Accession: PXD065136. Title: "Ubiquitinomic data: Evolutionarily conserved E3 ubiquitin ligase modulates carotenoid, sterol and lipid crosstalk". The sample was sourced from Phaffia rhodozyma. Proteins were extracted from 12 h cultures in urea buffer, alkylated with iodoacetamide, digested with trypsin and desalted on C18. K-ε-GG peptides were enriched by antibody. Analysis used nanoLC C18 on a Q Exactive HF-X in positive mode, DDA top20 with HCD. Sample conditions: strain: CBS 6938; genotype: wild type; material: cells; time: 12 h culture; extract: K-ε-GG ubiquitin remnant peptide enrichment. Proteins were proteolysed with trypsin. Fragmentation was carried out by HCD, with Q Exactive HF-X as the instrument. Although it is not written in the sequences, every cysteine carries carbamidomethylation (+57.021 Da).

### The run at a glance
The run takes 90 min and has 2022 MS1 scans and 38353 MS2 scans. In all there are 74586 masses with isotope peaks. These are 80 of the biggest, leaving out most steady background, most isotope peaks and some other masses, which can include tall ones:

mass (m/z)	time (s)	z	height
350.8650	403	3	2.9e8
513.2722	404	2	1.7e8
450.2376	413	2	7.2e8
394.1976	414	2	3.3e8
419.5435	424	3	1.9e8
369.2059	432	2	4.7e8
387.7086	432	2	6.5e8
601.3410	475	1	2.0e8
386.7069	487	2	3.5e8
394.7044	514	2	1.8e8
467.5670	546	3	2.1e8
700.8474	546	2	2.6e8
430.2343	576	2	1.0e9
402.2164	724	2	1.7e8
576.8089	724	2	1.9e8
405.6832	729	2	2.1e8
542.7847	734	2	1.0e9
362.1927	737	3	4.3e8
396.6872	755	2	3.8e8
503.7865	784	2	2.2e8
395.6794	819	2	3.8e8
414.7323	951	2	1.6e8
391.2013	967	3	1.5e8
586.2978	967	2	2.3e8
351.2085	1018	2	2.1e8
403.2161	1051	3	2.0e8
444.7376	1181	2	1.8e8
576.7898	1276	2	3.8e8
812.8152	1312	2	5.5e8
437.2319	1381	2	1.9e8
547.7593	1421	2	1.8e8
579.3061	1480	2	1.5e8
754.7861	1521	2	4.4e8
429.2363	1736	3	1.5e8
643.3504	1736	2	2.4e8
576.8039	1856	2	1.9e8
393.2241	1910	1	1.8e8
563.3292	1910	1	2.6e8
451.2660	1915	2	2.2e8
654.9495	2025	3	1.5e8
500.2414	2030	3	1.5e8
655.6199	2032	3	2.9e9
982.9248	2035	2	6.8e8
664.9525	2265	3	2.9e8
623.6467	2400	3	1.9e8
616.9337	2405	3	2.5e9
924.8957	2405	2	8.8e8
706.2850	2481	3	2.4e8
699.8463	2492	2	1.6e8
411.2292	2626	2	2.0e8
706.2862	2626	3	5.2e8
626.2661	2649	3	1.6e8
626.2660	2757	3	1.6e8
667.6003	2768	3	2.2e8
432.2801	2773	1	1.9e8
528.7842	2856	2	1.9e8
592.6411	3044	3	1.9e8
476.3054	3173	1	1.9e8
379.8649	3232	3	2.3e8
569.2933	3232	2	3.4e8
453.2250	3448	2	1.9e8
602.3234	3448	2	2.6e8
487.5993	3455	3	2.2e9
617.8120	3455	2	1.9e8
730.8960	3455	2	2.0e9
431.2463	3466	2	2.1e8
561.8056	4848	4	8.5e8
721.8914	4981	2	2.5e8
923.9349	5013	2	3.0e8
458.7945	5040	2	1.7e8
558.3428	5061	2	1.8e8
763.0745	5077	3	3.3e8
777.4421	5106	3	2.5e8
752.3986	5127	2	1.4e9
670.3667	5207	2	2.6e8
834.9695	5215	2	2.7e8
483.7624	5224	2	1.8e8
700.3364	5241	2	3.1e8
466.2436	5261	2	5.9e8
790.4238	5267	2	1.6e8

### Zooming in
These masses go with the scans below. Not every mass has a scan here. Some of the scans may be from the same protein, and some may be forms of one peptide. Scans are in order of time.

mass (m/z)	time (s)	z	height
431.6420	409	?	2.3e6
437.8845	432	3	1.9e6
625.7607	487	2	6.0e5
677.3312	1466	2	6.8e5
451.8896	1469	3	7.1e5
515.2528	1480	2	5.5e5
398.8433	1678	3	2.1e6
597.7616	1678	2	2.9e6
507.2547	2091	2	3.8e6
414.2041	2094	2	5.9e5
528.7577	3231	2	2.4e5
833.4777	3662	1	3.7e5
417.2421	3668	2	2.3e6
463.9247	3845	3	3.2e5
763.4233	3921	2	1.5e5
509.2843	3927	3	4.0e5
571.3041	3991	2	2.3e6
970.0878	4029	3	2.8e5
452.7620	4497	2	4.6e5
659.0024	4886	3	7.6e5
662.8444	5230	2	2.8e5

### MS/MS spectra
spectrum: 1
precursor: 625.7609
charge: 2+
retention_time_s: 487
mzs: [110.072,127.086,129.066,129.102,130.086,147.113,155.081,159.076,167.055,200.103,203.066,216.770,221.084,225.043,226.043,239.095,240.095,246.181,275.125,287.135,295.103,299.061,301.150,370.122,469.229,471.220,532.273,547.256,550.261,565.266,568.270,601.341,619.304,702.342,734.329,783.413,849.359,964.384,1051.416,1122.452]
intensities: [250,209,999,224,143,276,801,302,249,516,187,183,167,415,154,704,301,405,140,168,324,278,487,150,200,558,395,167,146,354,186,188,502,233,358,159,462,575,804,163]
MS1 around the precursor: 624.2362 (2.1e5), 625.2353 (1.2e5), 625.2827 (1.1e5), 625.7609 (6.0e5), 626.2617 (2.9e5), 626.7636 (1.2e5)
Interpreted peaks: 147.113 y1; 246.181 y2; 532.273 y6; 619.304 y7; 734.329 y8; 849.359 y9; 964.384 y10; 1051.416 y11; 1122.452 y12; 129.066 b2; 200.103 b3; 287.135 b4; 129.102 y1-H2O; 130.086 y1-NH3; 301.150 y7-H2O^2+; 159.076 internal-AS; 203.066 internal-SD
Match: GAASDDDSGGGDVK (prob. 0.99)
Source protein: 2-oxoglutarate dehydrogenase, mitochondrial (A0A0F7SJU1, Phaffia rhodozyma)

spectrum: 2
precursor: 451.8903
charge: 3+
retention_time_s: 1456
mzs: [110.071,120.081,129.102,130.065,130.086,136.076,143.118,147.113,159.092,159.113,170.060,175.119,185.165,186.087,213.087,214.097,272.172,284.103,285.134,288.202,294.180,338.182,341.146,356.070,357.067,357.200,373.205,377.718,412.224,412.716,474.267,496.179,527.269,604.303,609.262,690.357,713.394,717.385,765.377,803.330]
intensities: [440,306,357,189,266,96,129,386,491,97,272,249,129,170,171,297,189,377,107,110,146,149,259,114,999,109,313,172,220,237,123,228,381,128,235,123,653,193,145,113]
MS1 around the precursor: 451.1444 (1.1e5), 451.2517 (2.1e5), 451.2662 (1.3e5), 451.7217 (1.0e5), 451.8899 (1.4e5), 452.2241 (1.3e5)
Interpreted peaks: 175.119 y1; 272.172 y2; 713.394 y6; 357.200 y6^2+; 527.269 y9^2+; 412.224 y7-H2O^2+; 412.716 y7-NH3^2+; 284.103 b2-NH3; 496.179 b4-NH3; 341.146 internal-PDQ; 159.092 immonium W
Match: WNPDQPSEKPR (prob. 0.90)
Source protein: Succinate dehydrogenase [ubiquinone] iron-sulfur subunit, mitochondrial (A0A0F7SFL9, Phaffia rhodozyma)

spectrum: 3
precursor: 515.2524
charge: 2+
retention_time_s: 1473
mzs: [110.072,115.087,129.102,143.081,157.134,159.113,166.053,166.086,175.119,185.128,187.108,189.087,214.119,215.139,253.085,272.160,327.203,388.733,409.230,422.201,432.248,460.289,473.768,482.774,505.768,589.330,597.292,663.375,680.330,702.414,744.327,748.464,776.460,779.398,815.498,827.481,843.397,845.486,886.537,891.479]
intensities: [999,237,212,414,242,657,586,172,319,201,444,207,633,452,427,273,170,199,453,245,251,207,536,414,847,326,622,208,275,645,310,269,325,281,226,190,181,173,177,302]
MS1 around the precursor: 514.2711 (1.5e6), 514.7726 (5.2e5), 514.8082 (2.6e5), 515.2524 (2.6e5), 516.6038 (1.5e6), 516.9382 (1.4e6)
Interpreted peaks: 175.119 y1; 409.230 y3; 597.292 y5; 744.327 y6; 843.397 y7; 422.201 y7^2+; 187.108 b2; 680.330 y6-CH4SO; 779.398 y7-CH4SO; 159.113 a2; 110.072 immonium H
Match: SVVM[+15.9949]GMPHR (prob. 0.99)
Source protein: 2-oxoglutarate dehydrogenase, mitochondrial (A0A0F7SJU1, Phaffia rhodozyma)

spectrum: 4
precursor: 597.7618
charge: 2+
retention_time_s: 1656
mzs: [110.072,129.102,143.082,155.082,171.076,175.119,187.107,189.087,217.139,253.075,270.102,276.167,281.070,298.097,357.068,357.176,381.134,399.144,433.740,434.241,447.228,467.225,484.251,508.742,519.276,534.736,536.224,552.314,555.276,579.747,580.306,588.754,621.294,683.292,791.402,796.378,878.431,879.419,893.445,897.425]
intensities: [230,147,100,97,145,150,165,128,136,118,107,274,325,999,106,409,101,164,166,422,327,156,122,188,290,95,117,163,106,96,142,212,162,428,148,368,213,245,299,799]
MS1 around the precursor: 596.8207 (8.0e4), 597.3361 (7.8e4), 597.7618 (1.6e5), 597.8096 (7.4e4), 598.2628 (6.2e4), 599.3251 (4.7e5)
Interpreted peaks: 175.119 y1; 536.224 y4; 683.292 y5; 796.378 y6; 897.425 y7; 298.097 b2; 399.144 b3; 879.419 y7-H2O; 508.742 y8-H2O^2+; 381.134 b3-H2O; 270.102 a2; 588.754 p-H2O^2+; 110.072 immonium H
Match: CHTIFNCSR (prob. 0.99)
Source protein: Succinate dehydrogenase [ubiquinone] iron-sulfur subunit, mitochondrial (A0A0F7SFL9, Phaffia rhodozyma)

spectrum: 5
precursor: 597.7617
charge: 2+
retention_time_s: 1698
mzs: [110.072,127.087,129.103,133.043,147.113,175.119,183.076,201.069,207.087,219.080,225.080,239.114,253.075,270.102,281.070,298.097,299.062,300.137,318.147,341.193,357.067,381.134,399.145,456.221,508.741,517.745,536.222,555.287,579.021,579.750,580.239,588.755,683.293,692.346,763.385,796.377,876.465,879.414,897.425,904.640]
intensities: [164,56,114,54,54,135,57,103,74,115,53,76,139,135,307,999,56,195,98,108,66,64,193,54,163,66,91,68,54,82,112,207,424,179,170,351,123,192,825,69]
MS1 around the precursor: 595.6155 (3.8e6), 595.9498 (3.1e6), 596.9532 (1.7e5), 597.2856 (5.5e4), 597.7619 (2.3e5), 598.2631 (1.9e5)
Same precursor as scan 4. Shared peaks include that scan's b2, b3, y1, y4, y5, y6 and y7.
Interpreted peaks: 175.119 y1; 536.222 y4; 683.293 y5; 796.377 y6; 897.425 y7; 517.745 y8^2+; 298.097 b2; 399.145 b3; 879.414 y7-H2O; 508.741 y8-H2O^2+; 381.134 b3-H2O; 133.043 a1; 270.102 a2; 588.755 p-H2O^2+; 239.114 internal-HT; 110.072 immonium H
Match: CHTIFNCSR (prob. 0.99)
Source protein: Succinate dehydrogenase [ubiquinone] iron-sulfur subunit, mitochondrial (A0A0F7SFL9, Phaffia rhodozyma)

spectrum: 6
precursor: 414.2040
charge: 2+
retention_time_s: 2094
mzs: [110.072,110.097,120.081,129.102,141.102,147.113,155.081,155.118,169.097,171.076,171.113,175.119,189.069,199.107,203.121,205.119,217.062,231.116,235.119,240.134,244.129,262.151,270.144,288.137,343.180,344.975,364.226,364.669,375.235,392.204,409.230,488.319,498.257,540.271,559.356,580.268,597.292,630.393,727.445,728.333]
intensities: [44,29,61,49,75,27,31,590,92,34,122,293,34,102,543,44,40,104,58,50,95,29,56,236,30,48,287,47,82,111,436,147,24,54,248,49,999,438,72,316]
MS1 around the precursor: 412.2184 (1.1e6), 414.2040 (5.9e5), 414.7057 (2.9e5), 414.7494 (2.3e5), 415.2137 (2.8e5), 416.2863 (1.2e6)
Against scan 3, the neutral mass is about 202.10 Da lighter. The peaks in common include that scan's y1, y3 and y5.
Interpreted peaks: 175.119 y1; 409.230 y3; 540.271 y4; 597.292 y5; 728.333 y6; 364.669 y6^2+; 231.116 b2; 288.137 b3; 392.204 y3-NH3; 580.268 y5-NH3; 203.121 a2; 189.069 internal-MG; 235.119 internal-PH; 110.072 immonium H
Match: VMGMPHR (prob. 0.99)
Source protein: 2-oxoglutarate dehydrogenase, mitochondrial (A0A0F7SJU1, Phaffia rhodozyma)

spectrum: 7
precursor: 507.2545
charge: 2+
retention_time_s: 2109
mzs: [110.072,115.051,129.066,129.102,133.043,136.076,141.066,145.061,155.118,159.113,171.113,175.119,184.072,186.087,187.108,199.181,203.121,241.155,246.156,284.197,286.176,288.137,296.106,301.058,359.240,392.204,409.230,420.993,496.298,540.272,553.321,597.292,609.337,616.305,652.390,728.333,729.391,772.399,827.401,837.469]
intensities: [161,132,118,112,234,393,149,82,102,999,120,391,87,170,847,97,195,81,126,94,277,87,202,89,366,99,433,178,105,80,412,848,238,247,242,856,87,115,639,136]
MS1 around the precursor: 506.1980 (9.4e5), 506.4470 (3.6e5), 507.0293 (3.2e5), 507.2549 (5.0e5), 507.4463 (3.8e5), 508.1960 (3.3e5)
Relative to scan 3, the neutral mass is about 16.00 Da lighter. Shared peaks include scan 3's b2, y1, y3 and y5. Shifted by that mass: scan 3's y6 to 728.333, y7 to 827.401.
Interpreted peaks: 175.119 y1; 409.230 y3; 540.272 y4; 597.292 y5; 728.333 y6; 827.401 y7; 187.108 b2; 286.176 b3; 392.204 y3-NH3; 159.113 a2; 288.137 internal-VMG; 110.072 immonium H
Match: SVVMGMPHR (prob. 0.99)
Source protein: 2-oxoglutarate dehydrogenase, mitochondrial (A0A0F7SJU1, Phaffia rhodozyma)

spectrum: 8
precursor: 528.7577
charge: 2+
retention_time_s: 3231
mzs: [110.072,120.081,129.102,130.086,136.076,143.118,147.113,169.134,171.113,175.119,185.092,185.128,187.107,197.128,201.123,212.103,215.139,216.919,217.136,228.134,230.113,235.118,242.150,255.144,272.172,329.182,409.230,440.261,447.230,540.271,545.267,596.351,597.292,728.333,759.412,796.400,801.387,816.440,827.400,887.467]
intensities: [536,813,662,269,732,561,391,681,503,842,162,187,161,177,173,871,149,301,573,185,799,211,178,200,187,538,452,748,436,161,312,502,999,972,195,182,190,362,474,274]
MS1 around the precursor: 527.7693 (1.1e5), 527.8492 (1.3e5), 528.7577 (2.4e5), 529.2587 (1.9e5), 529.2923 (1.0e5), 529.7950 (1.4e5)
Compared with scan 7, the neutral mass is about 43.01 Da heavier. Recurring here: that scan's y1, y3, y4, y5, y6 and y7. Moved by the same mass: scan 7's b2 to 230.113, b3 to 329.182.
Interpreted peaks: 175.119 y1; 409.230 y3; 540.271 y4; 597.292 y5; 728.333 y6; 827.400 y7; 230.113 b2; 329.182 b3; 212.103 b2-H2O; 110.072 immonium H
Match: [+43.0058]-SVVMGMPHR (prob. 0.90)
Source protein: 2-oxoglutarate dehydrogenase, mitochondrial (A0A0F7SJU1, Phaffia rhodozyma)

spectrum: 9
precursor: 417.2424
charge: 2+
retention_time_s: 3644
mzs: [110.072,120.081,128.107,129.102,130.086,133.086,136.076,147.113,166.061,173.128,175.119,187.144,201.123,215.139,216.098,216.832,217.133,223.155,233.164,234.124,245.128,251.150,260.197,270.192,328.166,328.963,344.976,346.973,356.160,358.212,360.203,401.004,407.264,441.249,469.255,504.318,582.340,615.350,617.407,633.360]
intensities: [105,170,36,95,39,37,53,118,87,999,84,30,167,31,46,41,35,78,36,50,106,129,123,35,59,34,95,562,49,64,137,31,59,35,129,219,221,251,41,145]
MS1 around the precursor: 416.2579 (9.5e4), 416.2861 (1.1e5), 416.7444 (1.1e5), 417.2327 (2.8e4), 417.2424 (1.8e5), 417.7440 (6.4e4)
Interpreted peaks: 147.113 y1; 260.197 y2; 407.264 y3; 504.318 y4; 633.360 y5; 201.123 b2; 129.102 y1-H2O; 130.086 y1-NH3; 615.350 y5-H2O; 173.128 a2; 217.133 internal-PF-CO; 245.128 internal-PF; 358.212 internal-PFL; 120.081 immonium F
Match: SIEPFLK (prob. 0.99)
Source protein: Succinate dehydrogenase [ubiquinone] iron-sulfur subunit, mitochondrial (A0A0F7SFL9, Phaffia rhodozyma)

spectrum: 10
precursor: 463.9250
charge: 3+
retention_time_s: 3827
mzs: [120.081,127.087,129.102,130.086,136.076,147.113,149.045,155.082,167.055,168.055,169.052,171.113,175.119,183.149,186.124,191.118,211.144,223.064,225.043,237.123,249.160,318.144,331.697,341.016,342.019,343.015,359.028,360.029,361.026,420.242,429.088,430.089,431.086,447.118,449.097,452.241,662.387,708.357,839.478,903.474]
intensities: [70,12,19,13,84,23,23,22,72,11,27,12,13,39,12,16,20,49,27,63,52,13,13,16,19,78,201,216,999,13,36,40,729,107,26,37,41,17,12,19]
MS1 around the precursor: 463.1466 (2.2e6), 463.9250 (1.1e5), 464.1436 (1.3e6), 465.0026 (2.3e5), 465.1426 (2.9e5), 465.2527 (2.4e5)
Interpreted peaks: 147.113 y1; 903.474 y7; 452.241 y7^2+; 129.102 y1-H2O; 130.086 y1-NH3; 839.478 y7-CH4SO; 420.242 y7-CH4SO^2+; 249.160 a2; 136.076 immonium Y
Match: IYPLPHM[+15.9949]YIVK (prob. 0.60)
Source protein: Succinate dehydrogenase [ubiquinone] iron-sulfur subunit, mitochondrial (A0A0F7SFL9, Phaffia rhodozyma), if the peptide is right

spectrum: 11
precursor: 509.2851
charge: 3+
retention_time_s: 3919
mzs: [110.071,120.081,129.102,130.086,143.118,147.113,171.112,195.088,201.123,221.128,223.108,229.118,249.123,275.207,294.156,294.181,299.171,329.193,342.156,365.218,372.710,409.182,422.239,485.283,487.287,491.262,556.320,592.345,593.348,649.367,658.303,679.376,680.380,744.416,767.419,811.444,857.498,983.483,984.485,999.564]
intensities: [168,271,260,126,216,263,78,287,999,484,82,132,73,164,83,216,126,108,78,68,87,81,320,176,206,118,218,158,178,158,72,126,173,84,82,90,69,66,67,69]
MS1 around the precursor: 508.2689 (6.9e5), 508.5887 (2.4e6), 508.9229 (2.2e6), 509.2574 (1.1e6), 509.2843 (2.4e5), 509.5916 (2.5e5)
Interpreted peaks: 147.113 y1; 275.207 y2; 487.287 y4; 999.564 y8; 649.367 y11^2+; 229.118 b2; 129.102 y1-H2O; 130.086 y1-NH3; 201.123 a2; 299.171 internal-GIQ; 110.071 immonium H
Match: DIGIQYVHIPDKK (prob. 0.90)
Source protein: 2-oxoglutarate dehydrogenase, mitochondrial (A0A0F7SJU1, Phaffia rhodozyma)
Probable second peptide in the scan: TFGHVDTSSGLGAFK (3+, m/z 508.59): 249.123 b2; 294.181 y2; 365.218 y3; 422.239 y4; 592.345 y6; 679.376 y7

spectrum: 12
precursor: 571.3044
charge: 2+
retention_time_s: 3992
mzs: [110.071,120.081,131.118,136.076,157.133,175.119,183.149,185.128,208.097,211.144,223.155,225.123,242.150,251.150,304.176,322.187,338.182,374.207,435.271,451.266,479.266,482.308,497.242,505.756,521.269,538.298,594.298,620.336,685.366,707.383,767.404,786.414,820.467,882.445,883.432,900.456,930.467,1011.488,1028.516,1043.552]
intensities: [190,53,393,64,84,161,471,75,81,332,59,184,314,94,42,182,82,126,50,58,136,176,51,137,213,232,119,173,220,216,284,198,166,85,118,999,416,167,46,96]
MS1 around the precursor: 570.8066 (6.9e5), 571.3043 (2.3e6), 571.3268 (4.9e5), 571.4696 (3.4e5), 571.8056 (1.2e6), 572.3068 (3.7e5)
Interpreted peaks: 175.119 y1; 338.182 y2; 451.266 y3; 538.298 y4; 685.366 y5; 786.414 y6; 900.456 y7; 1028.516 y8; 242.150 b2; 521.269 y4-NH3; 882.445 y7-H2O; 883.432 y7-NH3; 1011.488 y8-NH3; 505.756 y8-H2O^2+; 225.123 b2-NH3; 120.081 immonium F; 136.076 immonium Y
Match: LQNTFSLYR (prob. 0.99)
Source protein: Succinate dehydrogenase [ubiquinone] iron-sulfur subunit, mitochondrial (A0A0F7SFL9, Phaffia rhodozyma)

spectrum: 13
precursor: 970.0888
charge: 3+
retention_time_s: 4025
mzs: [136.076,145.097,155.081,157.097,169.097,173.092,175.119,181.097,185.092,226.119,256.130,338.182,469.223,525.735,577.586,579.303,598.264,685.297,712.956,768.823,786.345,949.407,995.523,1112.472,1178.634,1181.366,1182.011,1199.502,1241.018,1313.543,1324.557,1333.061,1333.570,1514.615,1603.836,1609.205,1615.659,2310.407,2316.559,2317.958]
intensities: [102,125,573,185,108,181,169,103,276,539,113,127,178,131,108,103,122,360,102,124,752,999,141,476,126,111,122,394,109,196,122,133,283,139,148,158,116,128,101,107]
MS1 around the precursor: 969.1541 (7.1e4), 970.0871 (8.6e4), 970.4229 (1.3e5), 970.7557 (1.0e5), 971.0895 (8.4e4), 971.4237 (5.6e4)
Interpreted peaks: 175.119 y1; 338.182 y2; 469.223 y3; 598.264 y4; 685.297 y5; 786.345 y6; 949.407 y7; 1112.472 y8; 1199.502 y9; 1313.543 y10; 1514.615 y12; 1615.659 y13; 1241.018 y21^2+; 1333.061 y23^2+; 173.092 b2; 1324.557 y23-NH3^2+; 155.081 b2-H2O; 226.119 b3-H2O; 145.097 a2; 157.097 internal-PS-CO; 169.097 internal-AP; 185.092 internal-PS; 256.130 internal-APS; 136.076 immonium Y; 1333.570 y23^2+ isotope
Match: ATAPSPSPHDNFATSNNSYYTSEMYR (prob. 0.99)
Source protein: 2-oxoglutarate dehydrogenase, mitochondrial (A0A0F7SJU1, Phaffia rhodozyma)

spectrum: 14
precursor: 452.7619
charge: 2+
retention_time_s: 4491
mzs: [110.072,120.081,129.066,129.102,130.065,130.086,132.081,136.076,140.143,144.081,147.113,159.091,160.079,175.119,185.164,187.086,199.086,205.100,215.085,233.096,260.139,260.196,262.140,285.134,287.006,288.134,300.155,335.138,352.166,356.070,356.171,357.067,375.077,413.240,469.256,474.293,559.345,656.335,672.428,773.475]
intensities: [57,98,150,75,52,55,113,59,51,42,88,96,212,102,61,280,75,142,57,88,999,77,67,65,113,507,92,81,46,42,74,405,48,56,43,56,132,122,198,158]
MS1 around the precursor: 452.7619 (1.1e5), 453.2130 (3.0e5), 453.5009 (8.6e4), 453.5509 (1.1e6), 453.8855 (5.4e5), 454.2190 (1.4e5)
Interpreted peaks: 147.113 y1; 260.196 y2; 559.345 y5; 672.428 y6; 773.475 y7; 233.096 b2; 129.102 y1-H2O; 130.086 y1-NH3; 215.085 b2-H2O; 205.100 a2
Match: MTLGEIIK (prob. 0.99)
Source protein: 2-oxoglutarate dehydrogenase, mitochondrial (A0A0F7SJU1, Phaffia rhodozyma)

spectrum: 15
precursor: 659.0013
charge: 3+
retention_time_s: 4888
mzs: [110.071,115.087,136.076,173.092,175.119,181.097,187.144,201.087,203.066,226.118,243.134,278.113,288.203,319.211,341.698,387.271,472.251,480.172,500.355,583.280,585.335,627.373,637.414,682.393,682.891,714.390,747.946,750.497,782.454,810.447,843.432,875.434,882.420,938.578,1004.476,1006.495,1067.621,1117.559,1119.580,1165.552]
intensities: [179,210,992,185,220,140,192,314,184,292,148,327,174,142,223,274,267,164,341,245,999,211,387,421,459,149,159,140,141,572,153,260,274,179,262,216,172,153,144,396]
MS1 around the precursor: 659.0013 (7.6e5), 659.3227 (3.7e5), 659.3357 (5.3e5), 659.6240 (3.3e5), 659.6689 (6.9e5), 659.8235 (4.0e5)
Interpreted peaks: 882.420 y7; 1165.552 y9; 583.280 y9^2+; 472.251 b4; 585.335 b5; 682.393 b6; 341.698 b6^2+; 810.447 b7; 782.454 a7; 136.076 immonium Y
Match: SRVELPQPWNYTVEEK (prob. 0.90)
Source protein: 2-oxoglutarate dehydrogenase, mitochondrial (A0A0F7SJU1, Phaffia rhodozyma)

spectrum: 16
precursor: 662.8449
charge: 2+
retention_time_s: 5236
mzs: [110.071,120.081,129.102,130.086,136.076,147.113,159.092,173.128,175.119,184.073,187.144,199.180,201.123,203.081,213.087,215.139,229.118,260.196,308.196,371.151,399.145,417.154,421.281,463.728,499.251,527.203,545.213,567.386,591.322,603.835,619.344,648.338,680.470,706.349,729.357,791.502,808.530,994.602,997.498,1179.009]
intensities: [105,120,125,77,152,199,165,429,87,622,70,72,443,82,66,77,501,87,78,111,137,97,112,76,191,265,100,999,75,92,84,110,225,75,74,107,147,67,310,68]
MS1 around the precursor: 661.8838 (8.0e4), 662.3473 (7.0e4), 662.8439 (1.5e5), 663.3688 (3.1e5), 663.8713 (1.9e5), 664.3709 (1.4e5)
Interpreted peaks: 147.113 y1; 997.498 y8; 499.251 y8^2+; 229.118 b2; 129.102 y1-H2O; 130.086 y1-NH3; 201.123 a2; 120.081 immonium F; 136.076 immonium Y
Match: DLVPDLTNFYK (prob. 0.55)
Source protein: Succinate dehydrogenase [ubiquinone] iron-sulfur subunit, mitochondrial (A0A0F7SFL9, Phaffia rhodozyma), if the peptide is right

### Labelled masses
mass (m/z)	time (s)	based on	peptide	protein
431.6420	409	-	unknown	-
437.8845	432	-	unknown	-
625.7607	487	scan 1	GAASDDDSGGGDVK	2-oxoglutarate dehydrogenase, mitochondrial (A0A0F7SJU1)
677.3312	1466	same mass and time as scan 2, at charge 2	WNPDQPSEKPR	Succinate dehydrogenase [ubiquinone] iron-sulfur subunit, mitochondrial (A0A0F7SFL9)
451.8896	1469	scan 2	WNPDQPSEKPR	Succinate dehydrogenase [ubiquinone] iron-sulfur subunit, mitochondrial (A0A0F7SFL9)
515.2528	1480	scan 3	SVVM[+15.9949]GMPHR	2-oxoglutarate dehydrogenase, mitochondrial (A0A0F7SJU1)
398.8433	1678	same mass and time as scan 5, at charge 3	CHTIFNCSR	Succinate dehydrogenase [ubiquinone] iron-sulfur subunit, mitochondrial (A0A0F7SFL9)
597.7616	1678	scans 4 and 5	CHTIFNCSR	Succinate dehydrogenase [ubiquinone] iron-sulfur subunit, mitochondrial (A0A0F7SFL9)
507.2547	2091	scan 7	SVVMGMPHR	2-oxoglutarate dehydrogenase, mitochondrial (A0A0F7SJU1)
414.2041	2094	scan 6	VMGMPHR	2-oxoglutarate dehydrogenase, mitochondrial (A0A0F7SJU1)
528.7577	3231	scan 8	[+43.0058]-SVVMGMPHR	2-oxoglutarate dehydrogenase, mitochondrial (A0A0F7SJU1)
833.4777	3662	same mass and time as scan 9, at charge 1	SIEPFLK	Succinate dehydrogenase [ubiquinone] iron-sulfur subunit, mitochondrial (A0A0F7SFL9)
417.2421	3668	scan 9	SIEPFLK	Succinate dehydrogenase [ubiquinone] iron-sulfur subunit, mitochondrial (A0A0F7SFL9)
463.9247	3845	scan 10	IYPLPHM[+15.9949]YIVK (uncertain)	Succinate dehydrogenase [ubiquinone] iron-sulfur subunit, mitochondrial (A0A0F7SFL9), if the peptide is right
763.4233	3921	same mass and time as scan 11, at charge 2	DIGIQYVHIPDKK	2-oxoglutarate dehydrogenase, mitochondrial (A0A0F7SJU1)
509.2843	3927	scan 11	DIGIQYVHIPDKK	2-oxoglutarate dehydrogenase, mitochondrial (A0A0F7SJU1)
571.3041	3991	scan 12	LQNTFSLYR	Succinate dehydrogenase [ubiquinone] iron-sulfur subunit, mitochondrial (A0A0F7SFL9)
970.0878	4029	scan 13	ATAPSPSPHDNFATSNNSYYTSEMYR	2-oxoglutarate dehydrogenase, mitochondrial (A0A0F7SJU1)
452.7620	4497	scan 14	MTLGEIIK	2-oxoglutarate dehydrogenase, mitochondrial (A0A0F7SJU1)
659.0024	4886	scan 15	SRVELPQPWNYTVEEK	2-oxoglutarate dehydrogenase, mitochondrial (A0A0F7SJU1)
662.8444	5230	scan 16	DLVPDLTNFYK (uncertain)	Succinate dehydrogenase [ubiquinone] iron-sulfur subunit, mitochondrial (A0A0F7SFL9), if the peptide is right

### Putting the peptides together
- Scans 1, 3, 6, 7, 8, 11, 13, 14 and 15: 7 peptides of 2-oxoglutarate dehydrogenase, mitochondrial (A0A0F7SJU1, Phaffia rhodozyma). These scans cover residues 33-58, 195-202, 211-223, 230-245, 298-306 and 329-342 of its 1013 residues.
- Scans 2, 4, 5, 9 and 12: 4 peptides of Succinate dehydrogenase [ubiquinone] iron-sulfur subunit, mitochondrial (A0A0F7SFL9, Phaffia rhodozyma). These scans cover residues 59-69, 164-170 and 244-261 of its 285 residues. Scans 10 and 16 may belong here too.